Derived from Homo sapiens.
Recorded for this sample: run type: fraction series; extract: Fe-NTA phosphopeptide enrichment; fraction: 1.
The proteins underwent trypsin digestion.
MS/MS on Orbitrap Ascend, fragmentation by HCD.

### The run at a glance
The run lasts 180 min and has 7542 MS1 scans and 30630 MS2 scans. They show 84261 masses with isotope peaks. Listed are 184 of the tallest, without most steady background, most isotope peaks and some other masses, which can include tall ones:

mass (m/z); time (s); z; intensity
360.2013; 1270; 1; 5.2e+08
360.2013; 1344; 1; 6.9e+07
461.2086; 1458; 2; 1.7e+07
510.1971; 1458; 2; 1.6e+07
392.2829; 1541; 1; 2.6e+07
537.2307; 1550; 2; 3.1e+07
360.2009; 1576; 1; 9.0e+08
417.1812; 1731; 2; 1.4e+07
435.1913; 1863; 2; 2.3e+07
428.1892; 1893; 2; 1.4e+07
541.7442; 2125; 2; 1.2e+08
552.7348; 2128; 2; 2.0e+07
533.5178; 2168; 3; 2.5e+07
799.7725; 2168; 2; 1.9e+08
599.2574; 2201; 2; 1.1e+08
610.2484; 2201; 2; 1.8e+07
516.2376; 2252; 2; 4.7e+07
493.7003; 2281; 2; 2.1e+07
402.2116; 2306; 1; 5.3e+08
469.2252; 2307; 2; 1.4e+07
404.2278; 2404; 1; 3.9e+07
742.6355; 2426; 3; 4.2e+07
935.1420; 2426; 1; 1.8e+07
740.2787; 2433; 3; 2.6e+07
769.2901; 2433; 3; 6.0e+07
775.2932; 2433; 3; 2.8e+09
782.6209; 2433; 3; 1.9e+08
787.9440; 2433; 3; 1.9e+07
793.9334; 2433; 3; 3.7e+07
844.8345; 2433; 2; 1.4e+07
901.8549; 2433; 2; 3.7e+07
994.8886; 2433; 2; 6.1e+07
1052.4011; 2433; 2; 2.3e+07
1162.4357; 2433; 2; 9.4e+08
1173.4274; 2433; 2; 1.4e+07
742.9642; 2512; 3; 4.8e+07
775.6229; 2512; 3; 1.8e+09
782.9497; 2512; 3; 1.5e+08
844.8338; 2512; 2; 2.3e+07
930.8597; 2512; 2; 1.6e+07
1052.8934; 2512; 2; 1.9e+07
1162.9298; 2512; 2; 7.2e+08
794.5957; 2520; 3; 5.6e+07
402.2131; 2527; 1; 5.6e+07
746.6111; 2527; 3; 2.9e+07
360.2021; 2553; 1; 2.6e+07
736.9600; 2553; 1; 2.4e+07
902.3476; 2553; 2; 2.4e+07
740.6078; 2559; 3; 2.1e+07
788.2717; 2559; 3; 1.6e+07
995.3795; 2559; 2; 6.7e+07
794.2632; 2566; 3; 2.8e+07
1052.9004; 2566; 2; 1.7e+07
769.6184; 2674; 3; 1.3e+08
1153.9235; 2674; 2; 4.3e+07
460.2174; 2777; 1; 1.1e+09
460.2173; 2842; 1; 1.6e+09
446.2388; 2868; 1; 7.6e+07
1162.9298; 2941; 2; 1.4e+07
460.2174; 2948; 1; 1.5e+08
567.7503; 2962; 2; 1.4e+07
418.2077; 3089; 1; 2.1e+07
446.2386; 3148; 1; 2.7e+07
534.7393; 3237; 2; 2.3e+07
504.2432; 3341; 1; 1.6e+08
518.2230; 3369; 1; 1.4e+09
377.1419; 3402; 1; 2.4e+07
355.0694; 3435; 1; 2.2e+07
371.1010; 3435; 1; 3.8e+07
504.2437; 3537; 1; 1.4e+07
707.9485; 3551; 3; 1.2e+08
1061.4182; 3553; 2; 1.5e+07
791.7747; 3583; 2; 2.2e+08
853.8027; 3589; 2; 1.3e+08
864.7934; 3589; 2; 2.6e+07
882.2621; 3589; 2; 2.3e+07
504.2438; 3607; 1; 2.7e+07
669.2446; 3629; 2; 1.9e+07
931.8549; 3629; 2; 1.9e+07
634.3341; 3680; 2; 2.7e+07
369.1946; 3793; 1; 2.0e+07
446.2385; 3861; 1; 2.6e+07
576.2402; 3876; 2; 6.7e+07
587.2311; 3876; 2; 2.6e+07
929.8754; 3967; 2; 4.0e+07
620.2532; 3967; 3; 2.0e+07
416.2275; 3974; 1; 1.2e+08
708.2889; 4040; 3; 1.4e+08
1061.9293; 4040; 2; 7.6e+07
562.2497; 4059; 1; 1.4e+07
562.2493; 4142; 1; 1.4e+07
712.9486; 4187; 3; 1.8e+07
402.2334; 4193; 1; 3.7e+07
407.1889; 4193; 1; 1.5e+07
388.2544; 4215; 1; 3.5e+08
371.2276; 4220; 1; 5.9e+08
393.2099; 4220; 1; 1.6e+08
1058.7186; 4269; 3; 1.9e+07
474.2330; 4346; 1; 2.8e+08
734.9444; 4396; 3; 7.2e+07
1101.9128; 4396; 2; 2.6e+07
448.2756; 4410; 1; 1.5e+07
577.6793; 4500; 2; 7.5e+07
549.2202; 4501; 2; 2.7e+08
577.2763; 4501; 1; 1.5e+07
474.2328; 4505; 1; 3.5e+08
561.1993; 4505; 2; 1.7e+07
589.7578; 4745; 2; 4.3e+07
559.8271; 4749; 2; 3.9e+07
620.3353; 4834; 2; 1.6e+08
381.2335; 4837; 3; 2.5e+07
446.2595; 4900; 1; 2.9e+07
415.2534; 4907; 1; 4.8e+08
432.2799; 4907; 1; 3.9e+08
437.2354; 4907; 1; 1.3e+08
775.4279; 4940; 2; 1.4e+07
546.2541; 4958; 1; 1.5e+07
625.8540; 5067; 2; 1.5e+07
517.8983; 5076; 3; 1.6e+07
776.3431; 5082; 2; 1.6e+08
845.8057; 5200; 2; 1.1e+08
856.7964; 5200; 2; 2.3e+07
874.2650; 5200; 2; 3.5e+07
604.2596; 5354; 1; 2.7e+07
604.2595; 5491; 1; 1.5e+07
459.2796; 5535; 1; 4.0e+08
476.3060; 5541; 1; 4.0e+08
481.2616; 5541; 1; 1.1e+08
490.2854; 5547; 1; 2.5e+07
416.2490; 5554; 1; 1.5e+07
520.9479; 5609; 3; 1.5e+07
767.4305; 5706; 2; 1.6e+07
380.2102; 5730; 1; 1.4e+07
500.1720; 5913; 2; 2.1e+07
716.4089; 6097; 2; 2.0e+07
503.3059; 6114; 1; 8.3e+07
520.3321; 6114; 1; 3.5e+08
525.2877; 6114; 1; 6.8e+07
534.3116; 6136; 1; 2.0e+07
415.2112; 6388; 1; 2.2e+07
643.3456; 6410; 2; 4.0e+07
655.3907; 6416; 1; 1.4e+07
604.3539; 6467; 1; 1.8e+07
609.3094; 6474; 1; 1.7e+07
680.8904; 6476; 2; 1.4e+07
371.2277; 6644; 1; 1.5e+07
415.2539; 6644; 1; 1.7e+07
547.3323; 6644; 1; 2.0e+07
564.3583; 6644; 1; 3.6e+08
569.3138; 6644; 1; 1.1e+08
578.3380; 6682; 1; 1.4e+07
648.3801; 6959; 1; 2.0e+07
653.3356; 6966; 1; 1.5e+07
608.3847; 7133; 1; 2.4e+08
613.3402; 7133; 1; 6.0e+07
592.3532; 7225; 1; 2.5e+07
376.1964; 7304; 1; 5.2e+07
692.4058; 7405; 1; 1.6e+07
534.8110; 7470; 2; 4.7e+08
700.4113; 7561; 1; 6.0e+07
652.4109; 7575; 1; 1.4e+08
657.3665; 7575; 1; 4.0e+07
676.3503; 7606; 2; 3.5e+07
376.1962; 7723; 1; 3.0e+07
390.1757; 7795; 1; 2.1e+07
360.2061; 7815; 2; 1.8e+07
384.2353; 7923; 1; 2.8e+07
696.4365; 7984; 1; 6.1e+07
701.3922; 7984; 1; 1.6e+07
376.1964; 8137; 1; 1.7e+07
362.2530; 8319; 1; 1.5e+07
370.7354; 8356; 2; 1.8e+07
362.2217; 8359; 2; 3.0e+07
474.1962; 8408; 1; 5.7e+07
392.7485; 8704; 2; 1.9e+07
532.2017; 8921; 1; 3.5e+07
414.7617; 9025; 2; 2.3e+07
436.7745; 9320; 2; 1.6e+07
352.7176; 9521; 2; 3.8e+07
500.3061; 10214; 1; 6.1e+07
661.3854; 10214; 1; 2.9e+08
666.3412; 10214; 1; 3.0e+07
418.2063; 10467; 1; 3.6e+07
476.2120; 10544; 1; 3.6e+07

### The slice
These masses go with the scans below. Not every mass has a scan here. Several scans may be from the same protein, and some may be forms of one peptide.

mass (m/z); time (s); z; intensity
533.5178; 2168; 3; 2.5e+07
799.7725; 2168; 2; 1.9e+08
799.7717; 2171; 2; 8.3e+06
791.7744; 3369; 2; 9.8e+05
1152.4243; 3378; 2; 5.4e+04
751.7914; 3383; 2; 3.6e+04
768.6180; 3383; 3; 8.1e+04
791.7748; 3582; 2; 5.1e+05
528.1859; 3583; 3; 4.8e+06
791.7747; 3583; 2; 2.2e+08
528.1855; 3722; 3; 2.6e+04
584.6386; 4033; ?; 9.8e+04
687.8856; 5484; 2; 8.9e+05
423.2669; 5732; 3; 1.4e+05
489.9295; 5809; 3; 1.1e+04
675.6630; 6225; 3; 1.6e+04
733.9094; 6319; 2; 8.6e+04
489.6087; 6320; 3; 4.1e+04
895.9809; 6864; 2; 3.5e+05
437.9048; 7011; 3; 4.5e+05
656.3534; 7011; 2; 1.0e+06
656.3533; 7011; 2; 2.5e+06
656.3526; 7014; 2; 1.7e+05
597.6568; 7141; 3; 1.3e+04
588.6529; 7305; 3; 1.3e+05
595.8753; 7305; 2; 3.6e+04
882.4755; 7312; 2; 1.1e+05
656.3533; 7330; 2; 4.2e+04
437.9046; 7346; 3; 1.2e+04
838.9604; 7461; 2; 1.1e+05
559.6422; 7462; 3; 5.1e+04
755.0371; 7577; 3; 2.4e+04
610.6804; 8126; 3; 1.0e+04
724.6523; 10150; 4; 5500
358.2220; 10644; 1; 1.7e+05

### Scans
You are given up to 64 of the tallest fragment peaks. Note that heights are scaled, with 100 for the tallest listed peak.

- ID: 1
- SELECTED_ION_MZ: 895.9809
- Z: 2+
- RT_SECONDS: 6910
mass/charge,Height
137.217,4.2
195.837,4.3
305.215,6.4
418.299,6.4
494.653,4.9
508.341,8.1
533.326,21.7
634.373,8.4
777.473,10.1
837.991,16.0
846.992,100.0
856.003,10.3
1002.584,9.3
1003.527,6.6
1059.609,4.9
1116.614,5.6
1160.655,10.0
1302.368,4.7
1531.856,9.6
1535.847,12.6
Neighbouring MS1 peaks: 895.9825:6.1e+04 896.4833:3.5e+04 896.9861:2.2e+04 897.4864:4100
Plausible peptides:
* [TMTpro]-LDTGPQSLS[Phospho]GK[TMTpro] (likely, 75%)
* [TMTpro]-LDTGPQS[Phospho]LSGK[TMTpro] (unlikely, 25%)
These differ only in where the modification sits.
Source protein: General transcription factor IIF subunit 1 (GTF2F1, P35269)
Labelled peaks for the first candidate:
508.341 y2
418.299 b1
533.326 b2
634.373 b3
1116.614 b8
777.473 y5-H3PO4
1002.584 y7-H3PO4
1059.609 y8-H3PO4
1160.655 y9-H3PO4
846.992 precursor-H3PO4++
305.215 cleaved tag

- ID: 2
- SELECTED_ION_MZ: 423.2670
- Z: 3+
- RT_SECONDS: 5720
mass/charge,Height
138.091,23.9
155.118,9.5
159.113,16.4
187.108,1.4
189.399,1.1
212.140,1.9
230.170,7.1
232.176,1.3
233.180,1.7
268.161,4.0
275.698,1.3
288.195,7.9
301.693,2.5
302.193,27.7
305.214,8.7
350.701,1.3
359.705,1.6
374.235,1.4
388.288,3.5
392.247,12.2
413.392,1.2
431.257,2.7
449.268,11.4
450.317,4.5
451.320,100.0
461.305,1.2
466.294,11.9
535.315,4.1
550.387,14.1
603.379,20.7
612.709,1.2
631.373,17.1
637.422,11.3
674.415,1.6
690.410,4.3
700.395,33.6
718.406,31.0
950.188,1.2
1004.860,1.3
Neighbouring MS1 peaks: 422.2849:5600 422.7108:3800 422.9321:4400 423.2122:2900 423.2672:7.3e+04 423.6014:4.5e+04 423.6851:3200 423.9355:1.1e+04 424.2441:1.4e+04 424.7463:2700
Plausible peptides:
* [TMTpro]-GAGLDVK[TMTpro] (unlikely, 35%)
Source protein: Voltage-dependent L-type calcium channel subunit alpha-1S (CACNA1S, Q13698), if the peptide is right
Labelled peaks:
451.320 y1
550.387 y2
275.698 y2++
603.379 b4
718.406 b5
700.395 b5-H2O
690.410 a5
305.214 cleaved tag

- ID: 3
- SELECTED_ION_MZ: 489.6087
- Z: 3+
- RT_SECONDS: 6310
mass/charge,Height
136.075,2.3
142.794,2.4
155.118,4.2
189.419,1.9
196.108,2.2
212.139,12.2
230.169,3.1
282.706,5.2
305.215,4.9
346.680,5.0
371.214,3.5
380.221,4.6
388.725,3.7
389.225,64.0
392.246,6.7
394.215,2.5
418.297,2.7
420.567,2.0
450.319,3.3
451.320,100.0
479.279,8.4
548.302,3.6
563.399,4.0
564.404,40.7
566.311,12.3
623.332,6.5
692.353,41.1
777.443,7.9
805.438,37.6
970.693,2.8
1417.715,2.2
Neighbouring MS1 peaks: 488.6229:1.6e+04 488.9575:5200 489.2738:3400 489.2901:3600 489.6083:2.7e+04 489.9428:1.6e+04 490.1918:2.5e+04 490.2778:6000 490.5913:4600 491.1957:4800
Plausible peptides:
* [TMTpro]-SSSGS[Phospho]LLK[TMTpro] (confident, 99%)
Source protein: Intraflagellar transport protein 140 homolog (IFT140, Q96RY7)
Labelled peaks:
451.320 y1
564.404 y2
282.706 y2++
392.246 b1
479.279 b2
566.311 b3
623.332 b4
548.302 b3-H2O
692.353 b5-H3PO4
805.438 b6-H3PO4
305.215 cleaved tag

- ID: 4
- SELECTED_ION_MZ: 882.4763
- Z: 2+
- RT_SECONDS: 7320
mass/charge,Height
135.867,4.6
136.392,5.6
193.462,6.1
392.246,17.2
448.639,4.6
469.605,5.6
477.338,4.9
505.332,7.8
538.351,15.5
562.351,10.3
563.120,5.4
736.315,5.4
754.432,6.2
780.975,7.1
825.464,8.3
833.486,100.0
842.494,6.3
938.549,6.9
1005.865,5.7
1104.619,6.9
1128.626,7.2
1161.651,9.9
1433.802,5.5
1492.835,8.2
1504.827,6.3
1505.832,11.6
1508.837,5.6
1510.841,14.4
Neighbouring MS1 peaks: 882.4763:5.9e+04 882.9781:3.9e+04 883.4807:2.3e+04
Plausible peptides:
* [TMTpro]-SLGPS[Phospho]LATDK[TMTpro]S (confident, 99%)
Source protein: Thioredoxin-related transmembrane protein 1 (TMX1, Q9H3N1)
Labelled peaks:
538.351 y2
754.432 y4
825.464 y5
938.549 y6
392.246 b1
505.332 b2
562.351 b3
1104.619 y8-H3PO4
1161.651 y9-H3PO4
1128.626 b9-H3PO4
477.338 a2
833.486 precursor-H3PO4++

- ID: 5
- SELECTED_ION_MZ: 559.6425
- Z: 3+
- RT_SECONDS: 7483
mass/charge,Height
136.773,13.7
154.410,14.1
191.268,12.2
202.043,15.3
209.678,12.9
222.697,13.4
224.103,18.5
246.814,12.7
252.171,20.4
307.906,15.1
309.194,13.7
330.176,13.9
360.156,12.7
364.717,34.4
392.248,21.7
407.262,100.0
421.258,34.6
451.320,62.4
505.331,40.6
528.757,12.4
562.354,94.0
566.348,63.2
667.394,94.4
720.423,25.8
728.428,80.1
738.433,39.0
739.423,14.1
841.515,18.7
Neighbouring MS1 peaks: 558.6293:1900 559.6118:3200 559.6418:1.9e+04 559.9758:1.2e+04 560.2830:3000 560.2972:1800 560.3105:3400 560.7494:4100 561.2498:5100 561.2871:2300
Compared with scan 4, the neutral mass is about 87.03 Da lighter. Shared peaks include scan 4's b1, b2 and b3. Moved by the same mass: scan 4's y2 to 451.320 (y1 here), y4 to 667.394 (y3 here), y5 to 738.433 (y4 here).
Plausible peptides:
* [TMTpro]-SLGPS[Phospho]LATDK[TMTpro] (confident, 99%)
Source protein: Thioredoxin-related transmembrane protein 1 (TMX1, Q9H3N1)
Labelled peaks:
451.320 y1
566.348 y2
667.394 y3
738.433 y4
392.248 b1
505.331 b2
562.354 b3
720.423 y4-H2O
728.428 b5-H3PO4
841.515 b6-H3PO4

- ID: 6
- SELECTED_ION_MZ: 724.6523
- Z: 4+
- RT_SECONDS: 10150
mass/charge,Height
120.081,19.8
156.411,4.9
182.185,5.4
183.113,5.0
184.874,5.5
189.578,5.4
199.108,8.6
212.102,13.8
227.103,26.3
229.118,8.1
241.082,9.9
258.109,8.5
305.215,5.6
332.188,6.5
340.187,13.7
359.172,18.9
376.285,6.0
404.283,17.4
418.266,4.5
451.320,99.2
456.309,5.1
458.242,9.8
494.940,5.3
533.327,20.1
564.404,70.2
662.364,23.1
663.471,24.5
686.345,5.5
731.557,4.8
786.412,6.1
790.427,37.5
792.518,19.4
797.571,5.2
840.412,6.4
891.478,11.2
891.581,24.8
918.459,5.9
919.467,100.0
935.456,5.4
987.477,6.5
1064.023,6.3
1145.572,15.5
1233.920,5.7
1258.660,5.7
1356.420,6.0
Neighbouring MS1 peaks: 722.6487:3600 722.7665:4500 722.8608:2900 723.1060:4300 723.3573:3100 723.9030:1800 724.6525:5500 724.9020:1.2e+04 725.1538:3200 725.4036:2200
Plausible peptides:
* [TMTpro]-VEEQEPELTSTPNFVVEVIK[TMTpro] (confident, 99%)
Source protein: Complement component 1 Q subcomponent-binding protein, mitochondrial (C1QBP, Q07021)
Labelled peaks:
451.320 y1
564.404 y2
663.471 y3
792.518 y4
891.581 y5
404.283 b1
533.327 b2
662.364 b3
790.427 b4
919.467 b5
1145.572 b7
1258.660 b8
376.285 a1
891.478 a5
199.108 int(TP)
212.102 int(PN)
227.103 int(EP)
229.118 int(VE)
258.109 int(EQ)
340.187 int(PEL)
359.172 int(PNF)
458.242 int(PNFV)
120.081 immonium F
305.215 cleaved tag

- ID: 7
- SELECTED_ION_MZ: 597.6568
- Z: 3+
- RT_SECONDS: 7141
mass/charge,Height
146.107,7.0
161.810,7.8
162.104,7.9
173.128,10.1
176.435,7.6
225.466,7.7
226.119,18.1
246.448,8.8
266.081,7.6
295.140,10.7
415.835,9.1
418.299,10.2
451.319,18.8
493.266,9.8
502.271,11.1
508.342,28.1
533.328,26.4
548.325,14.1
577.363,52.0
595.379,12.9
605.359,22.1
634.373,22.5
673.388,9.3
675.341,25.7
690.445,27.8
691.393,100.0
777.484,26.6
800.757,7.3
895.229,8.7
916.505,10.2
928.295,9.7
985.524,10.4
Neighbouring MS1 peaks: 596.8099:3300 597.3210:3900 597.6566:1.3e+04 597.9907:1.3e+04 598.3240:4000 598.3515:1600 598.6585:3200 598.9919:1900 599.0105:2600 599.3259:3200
Plausible peptides:
* [TMTpro]-LDTGPQSLS[Phospho]GK[TMTpro] (probable, 95%)
Source protein: General transcription factor IIF subunit 1 (GTF2F1, P35269)
Labelled peaks:
451.319 y1
508.342 y2
675.341 y3
418.299 b1
533.328 b2
634.373 b3
691.393 b4
916.505 b6
577.363 y3-H3PO4
690.445 y4-H3PO4
777.484 y5-H3PO4
673.388 b4-H2O
985.524 b7-H2O
226.119 int(PQ)

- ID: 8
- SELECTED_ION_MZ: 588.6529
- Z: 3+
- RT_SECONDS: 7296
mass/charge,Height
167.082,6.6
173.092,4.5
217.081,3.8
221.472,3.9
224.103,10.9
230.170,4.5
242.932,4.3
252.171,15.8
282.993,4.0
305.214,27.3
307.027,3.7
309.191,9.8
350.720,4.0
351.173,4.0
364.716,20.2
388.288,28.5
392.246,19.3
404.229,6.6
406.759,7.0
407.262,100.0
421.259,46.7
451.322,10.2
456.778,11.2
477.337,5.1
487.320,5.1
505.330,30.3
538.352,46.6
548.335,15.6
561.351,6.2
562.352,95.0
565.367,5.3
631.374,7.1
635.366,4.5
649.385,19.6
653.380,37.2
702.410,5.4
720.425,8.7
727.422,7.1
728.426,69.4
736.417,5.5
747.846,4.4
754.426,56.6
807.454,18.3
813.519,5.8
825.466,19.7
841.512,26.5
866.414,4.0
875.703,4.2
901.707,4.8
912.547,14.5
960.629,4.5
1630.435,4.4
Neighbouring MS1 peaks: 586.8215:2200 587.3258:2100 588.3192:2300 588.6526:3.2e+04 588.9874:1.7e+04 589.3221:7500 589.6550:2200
The same neutral mass as scan 4, in a different charge state and at about the same time. The peaks in common include scan 4's b1, b2, b3, y2, y4 and y5.
Plausible peptides:
* [TMTpro]-SLGPS[Phospho]LATDK[TMTpro]S (confident, 99%)
Source protein: Thioredoxin-related transmembrane protein 1 (TMX1, Q9H3N1)
Labelled peaks:
538.352 y2
653.380 y3
754.426 y4
825.466 y5
392.246 b1
505.330 b2
562.352 b3
635.366 y3-H2O
736.417 y4-H2O
807.454 y5-H2O
404.229 y5-H2O++
487.320 b2-H2O
728.426 b5-H3PO4
841.512 b6-H3PO4
912.547 b7-H3PO4
477.337 a2
173.092 int(AT)
217.081 int(TD)
548.335 int(DK[TMTpro])
631.374 int(TDK[TMTpro]-H2O)
649.385 int(TDK[TMTpro])
720.425 int(ATDK[TMTpro])
305.214 cleaved tag

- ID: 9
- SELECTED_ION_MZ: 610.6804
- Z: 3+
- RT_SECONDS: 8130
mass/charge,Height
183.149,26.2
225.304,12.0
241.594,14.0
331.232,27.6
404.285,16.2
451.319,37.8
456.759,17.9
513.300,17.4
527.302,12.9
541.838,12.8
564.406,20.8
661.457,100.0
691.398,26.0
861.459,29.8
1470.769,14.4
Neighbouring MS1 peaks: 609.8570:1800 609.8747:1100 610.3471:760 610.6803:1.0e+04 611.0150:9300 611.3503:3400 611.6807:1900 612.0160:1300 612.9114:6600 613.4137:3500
Plausible peptides:
* [TMTpro]-VASETS[Phospho]PLPLK[TMTpro] (probable, 85%)
* [TMTpro]-VASET[Phospho]SPLPLK[TMTpro] (unlikely, 10%)
These differ only in where the modification sits.
Source protein: GRB2-associated and regulator of MAPK protein 1 (GAREM1, Q9H706)
Labelled peaks for the first candidate:
451.319 y1
564.406 y2
661.457 y3
331.232 y3++
404.285 b1
691.398 b4
861.459 b6-H3PO4

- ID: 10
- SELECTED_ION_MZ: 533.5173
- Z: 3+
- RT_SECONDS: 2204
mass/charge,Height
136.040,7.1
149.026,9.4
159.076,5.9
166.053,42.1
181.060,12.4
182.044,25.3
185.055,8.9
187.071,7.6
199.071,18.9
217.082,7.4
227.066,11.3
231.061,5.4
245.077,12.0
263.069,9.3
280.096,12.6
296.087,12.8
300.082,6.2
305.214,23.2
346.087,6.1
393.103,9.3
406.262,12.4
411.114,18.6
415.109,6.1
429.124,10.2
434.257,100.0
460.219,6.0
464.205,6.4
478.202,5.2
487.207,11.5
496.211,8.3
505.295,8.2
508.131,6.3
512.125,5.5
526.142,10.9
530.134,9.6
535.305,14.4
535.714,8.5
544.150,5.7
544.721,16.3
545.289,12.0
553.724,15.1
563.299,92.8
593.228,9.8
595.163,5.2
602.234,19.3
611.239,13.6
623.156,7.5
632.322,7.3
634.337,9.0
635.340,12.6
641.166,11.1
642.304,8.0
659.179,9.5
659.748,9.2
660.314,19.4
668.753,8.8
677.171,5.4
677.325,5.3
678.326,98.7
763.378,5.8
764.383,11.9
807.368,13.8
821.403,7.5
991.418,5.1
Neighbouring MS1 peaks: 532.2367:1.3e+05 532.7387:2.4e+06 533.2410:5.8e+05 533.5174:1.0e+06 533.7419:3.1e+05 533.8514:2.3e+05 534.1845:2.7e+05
Plausible peptides:
* [TMTpro]-EEDES[Phospho]DDDNM[Oxidation] (confident, 99%)
Source protein: Proteasome subunit alpha type-3 (PSMA3, P25788)
Labelled peaks:
166.053 y1
280.096 y2
346.087 y8+++
434.257 b1
563.299 b2
678.326 b3
807.368 b4
263.069 y2-NH3
545.289 b2-H2O
660.314 b3-H2O
991.418 b6-H3PO4
406.262 a1
535.305 a2
217.082 int(ED-CO)
227.066 int(ED-H2O)
231.061 int(DD)
245.077 int(ED)
305.214 cleaved tag

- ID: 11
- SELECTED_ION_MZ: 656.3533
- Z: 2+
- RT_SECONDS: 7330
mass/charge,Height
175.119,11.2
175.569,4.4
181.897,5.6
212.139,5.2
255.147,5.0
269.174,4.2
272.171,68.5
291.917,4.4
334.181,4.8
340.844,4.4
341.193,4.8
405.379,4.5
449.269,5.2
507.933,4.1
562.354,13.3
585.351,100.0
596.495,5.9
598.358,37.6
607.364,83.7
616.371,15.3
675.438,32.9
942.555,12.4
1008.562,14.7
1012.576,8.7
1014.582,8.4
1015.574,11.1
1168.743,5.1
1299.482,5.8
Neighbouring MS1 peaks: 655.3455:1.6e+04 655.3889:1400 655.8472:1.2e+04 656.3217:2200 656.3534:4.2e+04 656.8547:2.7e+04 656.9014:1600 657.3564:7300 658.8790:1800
Plausible peptides:
* [TMTpro]-GSLLPTS[Phospho]PR (confident, 98%)
Source protein: Isoform 2 of Bromodomain-containing protein 8 (BRD8, Q9H0E9-2) (or a close relative)
Labelled peaks:
175.119 y1
272.171 y2
449.269 b2
562.354 b3
675.438 b4
255.147 y2-NH3
341.193 y3-H3PO4
942.555 b7-H3PO4
607.364 precursor-H3PO4++

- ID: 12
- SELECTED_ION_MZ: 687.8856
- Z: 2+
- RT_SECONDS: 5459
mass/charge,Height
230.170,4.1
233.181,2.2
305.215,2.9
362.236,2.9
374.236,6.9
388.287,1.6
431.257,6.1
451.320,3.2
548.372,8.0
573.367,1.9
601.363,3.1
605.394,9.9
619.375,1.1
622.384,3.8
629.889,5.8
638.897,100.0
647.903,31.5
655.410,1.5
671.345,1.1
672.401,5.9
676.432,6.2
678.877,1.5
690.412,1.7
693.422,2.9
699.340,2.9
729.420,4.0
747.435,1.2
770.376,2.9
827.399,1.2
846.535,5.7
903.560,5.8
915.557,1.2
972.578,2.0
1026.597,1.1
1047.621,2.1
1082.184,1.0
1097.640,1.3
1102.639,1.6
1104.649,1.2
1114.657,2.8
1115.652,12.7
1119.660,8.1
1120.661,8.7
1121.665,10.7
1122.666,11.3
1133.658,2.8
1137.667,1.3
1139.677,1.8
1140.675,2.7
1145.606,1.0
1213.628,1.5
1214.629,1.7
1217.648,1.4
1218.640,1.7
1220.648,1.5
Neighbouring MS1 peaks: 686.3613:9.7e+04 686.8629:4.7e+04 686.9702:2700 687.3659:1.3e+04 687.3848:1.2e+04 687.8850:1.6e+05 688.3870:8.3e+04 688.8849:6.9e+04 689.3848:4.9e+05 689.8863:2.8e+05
Plausible peptides:
* [TMTpro]-GS[Phospho]GLAGPK[TMTpro] (confident, 99%)
Source protein: Actin-binding protein WASF2 (WASF2, Q9Y6W5)
Labelled peaks:
451.320 y1
548.372 y2
605.394 y3
676.432 y4
846.535 y6
362.236 b1
699.340 b4
770.376 b5
827.399 b6
915.557 y7-H3PO4
431.257 b2-H3PO4
601.363 b4-H3PO4
672.401 b5-H3PO4
729.420 b6-H3PO4
671.345 a4
638.897 precursor-H3PO4++
678.877 precursor-H2O++
305.215 cleaved tag

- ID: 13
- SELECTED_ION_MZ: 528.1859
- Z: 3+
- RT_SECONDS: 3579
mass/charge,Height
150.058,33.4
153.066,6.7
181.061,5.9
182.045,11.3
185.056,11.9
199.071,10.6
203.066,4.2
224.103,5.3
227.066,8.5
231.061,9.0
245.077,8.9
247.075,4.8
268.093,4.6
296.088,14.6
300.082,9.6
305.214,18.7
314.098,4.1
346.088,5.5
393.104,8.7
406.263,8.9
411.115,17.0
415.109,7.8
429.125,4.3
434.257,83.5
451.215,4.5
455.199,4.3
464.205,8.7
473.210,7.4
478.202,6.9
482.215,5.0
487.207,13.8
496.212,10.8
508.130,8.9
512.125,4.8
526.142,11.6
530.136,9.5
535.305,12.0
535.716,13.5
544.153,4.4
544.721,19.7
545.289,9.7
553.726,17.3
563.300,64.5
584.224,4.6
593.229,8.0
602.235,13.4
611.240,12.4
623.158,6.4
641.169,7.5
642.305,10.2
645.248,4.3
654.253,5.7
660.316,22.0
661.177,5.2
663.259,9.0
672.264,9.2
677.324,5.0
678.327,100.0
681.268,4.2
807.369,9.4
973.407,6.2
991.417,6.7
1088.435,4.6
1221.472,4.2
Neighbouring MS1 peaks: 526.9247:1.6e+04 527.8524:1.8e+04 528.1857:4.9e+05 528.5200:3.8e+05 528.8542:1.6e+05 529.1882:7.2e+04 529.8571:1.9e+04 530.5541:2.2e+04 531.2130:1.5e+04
Relative to scan 10, this peptide measures about 15.99 Da lighter. Shared peaks include scan 10's b1, b2, b3 and b4. Shifted by that mass: scan 10's y1 to 150.058.
Plausible peptides:
* [TMTpro]-EEDES[Phospho]DDDNM (confident, 99%)
Source protein: Proteasome subunit alpha type-3 (PSMA3, P25788)
Labelled peaks:
150.058 y1
434.257 b1
563.300 b2
678.327 b3
807.369 b4
247.075 y2-NH3
545.289 b2-H2O
660.316 b3-H2O
991.417 b6-H3PO4
1221.472 b8-H3PO4
406.263 a1
535.305 a2
203.066 int(DD-CO)
227.066 int(ED-H2O)
231.061 int(DD)
245.077 int(ED)
346.088 int(DDD)
305.214 cleaved tag

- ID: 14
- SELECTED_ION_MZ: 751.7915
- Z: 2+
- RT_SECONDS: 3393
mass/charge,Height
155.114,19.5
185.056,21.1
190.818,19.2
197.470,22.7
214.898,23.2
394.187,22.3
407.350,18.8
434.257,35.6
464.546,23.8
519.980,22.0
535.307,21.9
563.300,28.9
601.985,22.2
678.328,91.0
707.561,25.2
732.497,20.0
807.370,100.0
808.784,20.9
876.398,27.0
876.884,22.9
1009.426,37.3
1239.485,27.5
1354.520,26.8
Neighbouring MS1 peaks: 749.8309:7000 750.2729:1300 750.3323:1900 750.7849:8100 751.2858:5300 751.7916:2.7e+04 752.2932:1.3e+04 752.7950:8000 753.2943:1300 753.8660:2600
Against scan 13, this peptide measures about 79.97 Da lighter. Recurring here: that scan's b1, b2, b3 and b4.
Plausible peptides:
* [TMTpro]-EEDESDDDNM (confident, 99%)
Source protein: Proteasome subunit alpha type-3 (PSMA3, P25788)
Labelled peaks:
434.257 b1
563.300 b2
678.328 b3
807.370 b4
1009.426 b6
1239.485 b8
876.398 b5-H2O
535.307 a2

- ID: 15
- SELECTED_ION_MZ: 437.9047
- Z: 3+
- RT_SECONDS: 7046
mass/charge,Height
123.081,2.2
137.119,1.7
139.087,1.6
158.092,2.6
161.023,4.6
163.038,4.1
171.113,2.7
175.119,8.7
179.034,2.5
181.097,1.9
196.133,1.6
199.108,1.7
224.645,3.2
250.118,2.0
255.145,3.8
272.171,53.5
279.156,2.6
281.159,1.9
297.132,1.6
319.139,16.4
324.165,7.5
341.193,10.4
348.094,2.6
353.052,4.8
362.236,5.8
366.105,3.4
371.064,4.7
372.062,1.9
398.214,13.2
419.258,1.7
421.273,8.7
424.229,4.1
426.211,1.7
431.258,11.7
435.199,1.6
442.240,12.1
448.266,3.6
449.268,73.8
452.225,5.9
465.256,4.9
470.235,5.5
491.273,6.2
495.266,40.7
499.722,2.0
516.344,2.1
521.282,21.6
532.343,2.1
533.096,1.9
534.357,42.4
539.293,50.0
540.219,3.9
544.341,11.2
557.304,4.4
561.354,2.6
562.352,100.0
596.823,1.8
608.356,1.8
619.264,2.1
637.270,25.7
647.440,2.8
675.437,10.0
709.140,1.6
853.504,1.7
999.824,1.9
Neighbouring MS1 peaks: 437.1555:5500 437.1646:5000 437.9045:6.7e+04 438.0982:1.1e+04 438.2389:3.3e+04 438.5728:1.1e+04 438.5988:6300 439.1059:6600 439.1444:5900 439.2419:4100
Same neutral mass as scan 11, at another charge, but 5 min earlier. Recurring here: scan 11's b2, b3, b4, y1 and y2.
Plausible peptides:
* [TMTpro]-GSLLPTS[Phospho]PR (probable, 95%)
Source protein: Isoform 2 of Bromodomain-containing protein 8 (BRD8, Q9H0E9-2) (or a close relative)
Labelled peaks:
175.119 y1
272.171 y2
540.219 y4
637.270 y5
319.139 y5++
362.236 b1
449.268 b2
562.352 b3
675.437 b4
158.092 y1-NH3
255.145 y2-NH3
341.193 y3-H3PO4
442.240 y4-H3PO4
539.293 y5-H3PO4
619.264 y5-H2O
431.258 b2-H2O
544.341 b3-H2O
421.273 a2
534.357 a3
647.440 a4
171.113 int(PT-CO)
181.097 int(PT-H2O)
199.108 int(PT)
348.094 int(PTS[Phospho]-H2O)
366.105 int(PTS[Phospho])

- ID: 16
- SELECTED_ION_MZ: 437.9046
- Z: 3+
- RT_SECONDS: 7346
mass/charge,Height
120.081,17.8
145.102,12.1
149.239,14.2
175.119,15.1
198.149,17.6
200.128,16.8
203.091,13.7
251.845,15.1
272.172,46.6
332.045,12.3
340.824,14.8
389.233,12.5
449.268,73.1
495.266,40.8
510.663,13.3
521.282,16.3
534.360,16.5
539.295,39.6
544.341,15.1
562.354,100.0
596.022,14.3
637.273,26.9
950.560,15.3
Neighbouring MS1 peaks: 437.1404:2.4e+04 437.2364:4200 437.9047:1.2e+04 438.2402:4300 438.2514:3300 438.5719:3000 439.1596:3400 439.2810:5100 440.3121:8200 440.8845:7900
The same neutral mass as scan 11, at another charge and at about the same time. The peaks in common include that scan's b2, b3, y1 and y2.
Plausible peptides:
* [TMTpro]-GSLLPTS[Phospho]PR (probable, 90%)
* [TMTpro]-GSLLPT[Phospho]SPR (unlikely, 5%)
These differ only in where the modification sits.
Source protein: Isoform 2 of Bromodomain-containing protein 8 (BRD8, Q9H0E9-2) (or a close relative)
Labelled peaks for the first candidate:
175.119 y1
272.172 y2
637.273 y5
449.268 b2
562.354 b3
539.295 y5-H3PO4
544.341 b3-H2O
534.360 a3

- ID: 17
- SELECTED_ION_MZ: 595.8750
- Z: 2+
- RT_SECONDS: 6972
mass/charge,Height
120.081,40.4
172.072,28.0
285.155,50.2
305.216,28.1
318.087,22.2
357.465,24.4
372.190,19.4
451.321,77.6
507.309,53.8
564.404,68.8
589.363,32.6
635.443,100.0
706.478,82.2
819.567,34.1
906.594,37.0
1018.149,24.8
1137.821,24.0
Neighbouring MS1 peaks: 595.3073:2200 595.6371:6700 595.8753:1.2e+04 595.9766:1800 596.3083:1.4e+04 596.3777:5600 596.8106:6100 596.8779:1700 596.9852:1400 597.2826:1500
Plausible peptides:
* NGLSLAALK[TMTpro] (confident, 99%)
Source protein: Histone H1.5 (H1-5, P16401)
Labelled peaks:
451.321 y1
564.404 y2
635.443 y3
706.478 y4
819.567 y5
906.594 y6
172.072 b2
285.155 b3
372.190 b4
305.216 cleaved tag

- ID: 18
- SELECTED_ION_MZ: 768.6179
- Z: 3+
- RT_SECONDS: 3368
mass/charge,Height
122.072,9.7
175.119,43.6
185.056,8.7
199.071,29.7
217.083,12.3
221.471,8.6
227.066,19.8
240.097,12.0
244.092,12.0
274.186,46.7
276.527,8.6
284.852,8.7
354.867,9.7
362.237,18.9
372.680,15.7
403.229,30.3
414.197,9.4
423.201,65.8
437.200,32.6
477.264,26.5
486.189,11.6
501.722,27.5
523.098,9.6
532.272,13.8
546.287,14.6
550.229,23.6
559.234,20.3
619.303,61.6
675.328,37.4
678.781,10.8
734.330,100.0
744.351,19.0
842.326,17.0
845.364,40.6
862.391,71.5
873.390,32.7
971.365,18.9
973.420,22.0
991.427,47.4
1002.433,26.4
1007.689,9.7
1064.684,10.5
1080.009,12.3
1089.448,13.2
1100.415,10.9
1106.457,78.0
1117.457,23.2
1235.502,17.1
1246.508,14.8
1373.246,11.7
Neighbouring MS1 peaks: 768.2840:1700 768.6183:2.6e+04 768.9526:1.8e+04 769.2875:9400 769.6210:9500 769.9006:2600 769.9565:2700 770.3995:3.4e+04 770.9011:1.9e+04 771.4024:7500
Plausible peptides:
* [TMTpro]-GDS[Phospho]ES[Phospho]EEDEQDSEEVR (confident, 99%)
Source protein: Splicing factor C9orf78 (C9orf78, Q9NZ63)
Labelled peaks:
175.119 y1
274.186 y2
403.229 y3
532.272 y4
619.303 y5
734.330 y6
862.391 y7
991.427 y8
1106.457 y9
1235.502 y10
362.237 b1
477.264 b2
845.364 y7-NH3
973.420 y8-H2O
546.287 b3-H3PO4
675.328 b4-H3PO4
842.326 b5-H3PO4
971.365 b6-H3PO4
1100.415 b7-H3PO4
199.071 int(SE-H2O)
217.083 int(SE)
244.092 int(QD)

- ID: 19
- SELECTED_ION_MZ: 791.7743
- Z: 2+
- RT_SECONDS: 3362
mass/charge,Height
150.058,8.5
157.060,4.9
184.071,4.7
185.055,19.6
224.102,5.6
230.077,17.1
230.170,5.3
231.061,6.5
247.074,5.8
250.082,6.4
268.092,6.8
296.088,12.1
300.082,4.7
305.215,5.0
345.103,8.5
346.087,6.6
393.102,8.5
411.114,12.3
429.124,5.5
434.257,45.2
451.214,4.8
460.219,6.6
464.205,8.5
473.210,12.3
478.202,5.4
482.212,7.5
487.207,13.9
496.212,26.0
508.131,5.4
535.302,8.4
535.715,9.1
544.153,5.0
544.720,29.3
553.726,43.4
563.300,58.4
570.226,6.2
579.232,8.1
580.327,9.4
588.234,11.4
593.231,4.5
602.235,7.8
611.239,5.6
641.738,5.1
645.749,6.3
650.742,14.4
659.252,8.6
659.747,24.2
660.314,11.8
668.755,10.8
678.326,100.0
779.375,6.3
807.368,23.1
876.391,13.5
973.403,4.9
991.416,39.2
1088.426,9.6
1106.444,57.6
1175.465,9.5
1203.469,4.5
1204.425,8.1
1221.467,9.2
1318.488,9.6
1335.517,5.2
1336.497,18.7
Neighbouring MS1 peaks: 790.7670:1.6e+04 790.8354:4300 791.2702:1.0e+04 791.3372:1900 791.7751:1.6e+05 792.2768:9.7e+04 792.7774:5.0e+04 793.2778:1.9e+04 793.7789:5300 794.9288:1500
Same neutral mass as scan 13, in a different charge state, but 4 min earlier. The peaks in common include that scan's b1, b2, b3, b4 and y1.
Plausible peptides:
* [TMTpro]-EEDES[Phospho]DDDNM (confident, 99%)
Source protein: Proteasome subunit alpha type-3 (PSMA3, P25788)
Labelled peaks:
150.058 y1
434.257 b1
563.300 b2
678.326 b3
807.368 b4
1204.425 b7
247.074 y2-NH3
660.314 b3-H2O
876.391 b5-H3PO4
991.416 b6-H3PO4
1106.444 b7-H3PO4
1221.467 b8-H3PO4
1335.517 b9-H3PO4
535.302 a2
779.375 a4
230.077 int(DN)
231.061 int(DD)
345.103 int(DDN)
346.087 int(DDD)
305.215 cleaved tag

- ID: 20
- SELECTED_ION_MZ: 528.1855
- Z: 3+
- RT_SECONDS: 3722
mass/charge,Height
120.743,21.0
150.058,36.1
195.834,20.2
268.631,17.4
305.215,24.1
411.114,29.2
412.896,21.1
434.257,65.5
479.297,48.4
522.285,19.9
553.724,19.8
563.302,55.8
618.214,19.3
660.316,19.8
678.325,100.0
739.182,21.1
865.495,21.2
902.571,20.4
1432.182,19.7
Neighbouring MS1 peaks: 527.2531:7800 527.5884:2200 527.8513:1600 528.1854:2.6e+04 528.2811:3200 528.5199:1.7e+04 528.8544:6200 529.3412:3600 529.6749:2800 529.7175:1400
The same neutral mass as scan 19, at another charge, but 6 min later. Shared peaks include that scan's b1, b2, b3 and y1.
Plausible peptides:
* [TMTpro]-EEDES[Phospho]DDDNM (probable, 90%)
Source protein: Proteasome subunit alpha type-3 (PSMA3, P25788)
Labelled peaks:
150.058 y1
434.257 b1
563.302 b2
678.325 b3
660.316 b3-H2O
305.215 cleaved tag

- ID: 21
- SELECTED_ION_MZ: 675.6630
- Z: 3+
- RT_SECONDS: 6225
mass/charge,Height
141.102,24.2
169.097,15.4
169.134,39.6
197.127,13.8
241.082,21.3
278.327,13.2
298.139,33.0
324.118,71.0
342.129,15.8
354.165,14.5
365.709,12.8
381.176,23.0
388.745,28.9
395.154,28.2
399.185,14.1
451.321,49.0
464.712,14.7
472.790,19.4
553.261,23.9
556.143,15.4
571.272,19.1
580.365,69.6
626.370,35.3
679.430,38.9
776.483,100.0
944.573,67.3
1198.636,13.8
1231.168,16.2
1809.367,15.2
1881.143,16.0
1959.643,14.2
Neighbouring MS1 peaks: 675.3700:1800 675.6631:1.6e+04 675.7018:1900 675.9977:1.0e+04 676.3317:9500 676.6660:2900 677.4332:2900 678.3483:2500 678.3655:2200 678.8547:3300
Plausible peptides:
* [Acetyl]-S[Phospho]ETAPAETATPAPVEK[TMTpro] (possible, 50%)
* [Acetyl]-SET[Phospho]APAETATPAPVEK[TMTpro] (unlikely, 20%)
* [Acetyl]-SETAPAETAT[Phospho]PAPVEK[TMTpro] (unlikely, 15%)
* [Acetyl]-SETAPAET[Phospho]ATPAPVEK[TMTpro] (unlikely, 10%)
These differ only in where the modification sits.
Source protein: Histone H1.5 (H1-5, P16401)
Labelled peaks for the first candidate:
451.321 y1
580.365 y2
679.430 y3
776.483 y4
388.745 y4++
944.573 y6
472.790 y6++
241.082 b2-H3PO4
342.129 b3-H3PO4
141.102 int(AP-CO)
169.097 int(AP)
169.134 int(PV-CO)
197.127 int(PV)
298.139 int(PAE)
399.185 int(ETAP)
571.272 int(PAETAT)

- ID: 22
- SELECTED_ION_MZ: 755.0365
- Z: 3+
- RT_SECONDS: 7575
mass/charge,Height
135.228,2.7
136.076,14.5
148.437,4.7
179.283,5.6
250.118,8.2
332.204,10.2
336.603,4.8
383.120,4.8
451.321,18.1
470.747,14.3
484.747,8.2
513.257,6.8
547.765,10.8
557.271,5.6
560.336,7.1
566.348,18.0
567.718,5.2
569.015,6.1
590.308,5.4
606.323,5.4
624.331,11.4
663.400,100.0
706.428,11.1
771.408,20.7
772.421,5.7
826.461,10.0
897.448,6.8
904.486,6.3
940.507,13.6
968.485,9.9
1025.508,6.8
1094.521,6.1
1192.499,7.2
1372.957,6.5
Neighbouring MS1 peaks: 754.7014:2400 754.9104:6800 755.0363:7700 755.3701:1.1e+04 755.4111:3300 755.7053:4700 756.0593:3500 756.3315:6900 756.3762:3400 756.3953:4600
Plausible peptides:
* [TMTpro]-M[Oxidation]ATFGS[Phospho]AGSINYPDK[TMTpro] (confident, 98%)
Source protein: SLIT-ROBO Rho GTPase-activating protein 3 (SRGAP3, O43295)
Labelled peaks:
451.321 y1
566.348 y2
663.400 y3
332.204 y3++
826.461 y4
940.507 y5
624.331 b3
771.408 b4
560.336 b3-CH4SO
606.323 b3-H2O
897.448 b6-H3PO4
968.485 b7-H3PO4
1025.508 b8-H3PO4
1192.499 b9-H2O
136.076 immonium Y

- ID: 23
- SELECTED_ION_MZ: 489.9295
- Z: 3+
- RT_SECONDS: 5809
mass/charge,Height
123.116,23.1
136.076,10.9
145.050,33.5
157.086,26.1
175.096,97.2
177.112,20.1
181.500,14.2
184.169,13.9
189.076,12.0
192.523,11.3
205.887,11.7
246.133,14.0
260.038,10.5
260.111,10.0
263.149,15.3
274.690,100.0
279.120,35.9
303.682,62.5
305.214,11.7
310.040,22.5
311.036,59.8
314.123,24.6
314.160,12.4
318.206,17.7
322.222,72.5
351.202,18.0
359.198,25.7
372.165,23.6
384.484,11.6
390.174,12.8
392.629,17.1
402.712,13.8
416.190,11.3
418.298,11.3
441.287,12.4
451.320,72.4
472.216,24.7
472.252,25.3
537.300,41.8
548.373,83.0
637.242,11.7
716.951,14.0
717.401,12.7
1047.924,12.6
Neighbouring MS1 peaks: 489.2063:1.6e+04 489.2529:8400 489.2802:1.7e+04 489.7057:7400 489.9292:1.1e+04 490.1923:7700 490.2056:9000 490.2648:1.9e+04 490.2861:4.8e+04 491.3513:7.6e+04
Plausible peptides: not identified

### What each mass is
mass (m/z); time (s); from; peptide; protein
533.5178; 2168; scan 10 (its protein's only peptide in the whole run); [TMTpro]-EEDES[Phospho]DDDNM[Oxidation]; PSMA3 (rests on one peptide)
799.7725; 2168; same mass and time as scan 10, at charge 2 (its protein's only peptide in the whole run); [TMTpro]-EEDES[Phospho]DDDNM[Oxidation]; PSMA3 (rests on one peptide)
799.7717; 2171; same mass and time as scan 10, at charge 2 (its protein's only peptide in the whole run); [TMTpro]-EEDES[Phospho]DDDNM[Oxidation]; PSMA3 (rests on one peptide)
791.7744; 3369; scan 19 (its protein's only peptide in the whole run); [TMTpro]-EEDES[Phospho]DDDNM; PSMA3 (rests on one peptide)
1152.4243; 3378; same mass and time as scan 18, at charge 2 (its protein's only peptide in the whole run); [TMTpro]-GDS[Phospho]ES[Phospho]EEDEQDSEEVR; C9orf78 (rests on one peptide)
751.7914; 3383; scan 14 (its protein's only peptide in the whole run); [TMTpro]-EEDESDDDNM; PSMA3 (rests on one peptide)
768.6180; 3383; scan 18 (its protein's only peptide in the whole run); [TMTpro]-GDS[Phospho]ES[Phospho]EEDEQDSEEVR; C9orf78 (rests on one peptide)
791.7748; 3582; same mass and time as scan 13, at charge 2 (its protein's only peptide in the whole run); [TMTpro]-EEDES[Phospho]DDDNM; PSMA3 (rests on one peptide)
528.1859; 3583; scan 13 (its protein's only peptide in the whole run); [TMTpro]-EEDES[Phospho]DDDNM; PSMA3 (rests on one peptide)
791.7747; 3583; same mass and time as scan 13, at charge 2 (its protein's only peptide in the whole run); [TMTpro]-EEDES[Phospho]DDDNM; PSMA3 (rests on one peptide)
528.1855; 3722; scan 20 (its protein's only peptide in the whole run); [TMTpro]-EEDES[Phospho]DDDNM; PSMA3 (rests on one peptide)
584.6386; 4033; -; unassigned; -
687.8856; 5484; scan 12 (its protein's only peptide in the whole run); [TMTpro]-GS[Phospho]GLAGPK[TMTpro]; WASF2 (rests on one peptide)
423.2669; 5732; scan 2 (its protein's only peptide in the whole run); [TMTpro]-GAGLDVK[TMTpro] (only a guess); CACNA1S, if the peptide is right (rests on one peptide)
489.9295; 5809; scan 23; unassigned; -
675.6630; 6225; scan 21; [Acetyl]-S[Phospho]ETAPAETATPAPVEK[TMTpro] (site uncertain); H1-5
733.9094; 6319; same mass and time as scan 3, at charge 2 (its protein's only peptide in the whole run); [TMTpro]-SSSGS[Phospho]LLK[TMTpro]; IFT140 (rests on one peptide)
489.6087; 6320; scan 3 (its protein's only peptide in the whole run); [TMTpro]-SSSGS[Phospho]LLK[TMTpro]; IFT140 (rests on one peptide)
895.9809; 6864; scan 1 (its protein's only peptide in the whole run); [TMTpro]-LDTGPQSLS[Phospho]GK[TMTpro] (site uncertain); GTF2F1 (rests on one peptide)
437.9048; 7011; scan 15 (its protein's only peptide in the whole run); [TMTpro]-GSLLPTS[Phospho]PR; BRD8 (or a close relative) (rests on one peptide)
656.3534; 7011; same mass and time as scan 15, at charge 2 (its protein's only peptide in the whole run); [TMTpro]-GSLLPTS[Phospho]PR; BRD8 (or a close relative) (rests on one peptide)
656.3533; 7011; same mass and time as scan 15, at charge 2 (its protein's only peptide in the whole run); [TMTpro]-GSLLPTS[Phospho]PR; BRD8 (or a close relative) (rests on one peptide)
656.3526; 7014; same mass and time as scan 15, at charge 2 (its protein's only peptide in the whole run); [TMTpro]-GSLLPTS[Phospho]PR; BRD8 (or a close relative) (rests on one peptide)
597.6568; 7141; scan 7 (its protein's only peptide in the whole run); [TMTpro]-LDTGPQSLS[Phospho]GK[TMTpro]; GTF2F1 (rests on one peptide)
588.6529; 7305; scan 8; [TMTpro]-SLGPS[Phospho]LATDK[TMTpro]S; TMX1
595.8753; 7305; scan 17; NGLSLAALK[TMTpro]; H1-5
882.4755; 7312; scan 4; [TMTpro]-SLGPS[Phospho]LATDK[TMTpro]S; TMX1
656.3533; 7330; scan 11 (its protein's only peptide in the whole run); [TMTpro]-GSLLPTS[Phospho]PR; BRD8 (or a close relative) (rests on one peptide)
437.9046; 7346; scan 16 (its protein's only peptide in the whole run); [TMTpro]-GSLLPTS[Phospho]PR (site uncertain); BRD8 (or a close relative) (rests on one peptide)
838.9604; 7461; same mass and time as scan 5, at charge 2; [TMTpro]-SLGPS[Phospho]LATDK[TMTpro]; TMX1
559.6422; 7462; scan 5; [TMTpro]-SLGPS[Phospho]LATDK[TMTpro]; TMX1
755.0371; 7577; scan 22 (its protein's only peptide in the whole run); [TMTpro]-M[Oxidation]ATFGS[Phospho]AGSINYPDK[TMTpro]; SRGAP3 (rests on one peptide)
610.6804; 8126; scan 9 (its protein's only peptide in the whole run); [TMTpro]-VASETS[Phospho]PLPLK[TMTpro] (site uncertain); GAREM1 (rests on one peptide)
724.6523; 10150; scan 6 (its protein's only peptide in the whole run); [TMTpro]-VEEQEPELTSTPNFVVEVIK[TMTpro]; C1QBP (rests on one peptide)
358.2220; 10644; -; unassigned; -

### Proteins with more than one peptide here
- Scans 4, 5 and 8: 2 peptides of Thioredoxin-related transmembrane protein 1 (TMX1, Q9H3N1). These scans cover residues 270-280 of its 280 residues.
- Scans 17 and 21: 2 peptides of Histone H1.5 (H1-5, P16401). These scans cover residues 2-17 and 58-66 of its 226 residues.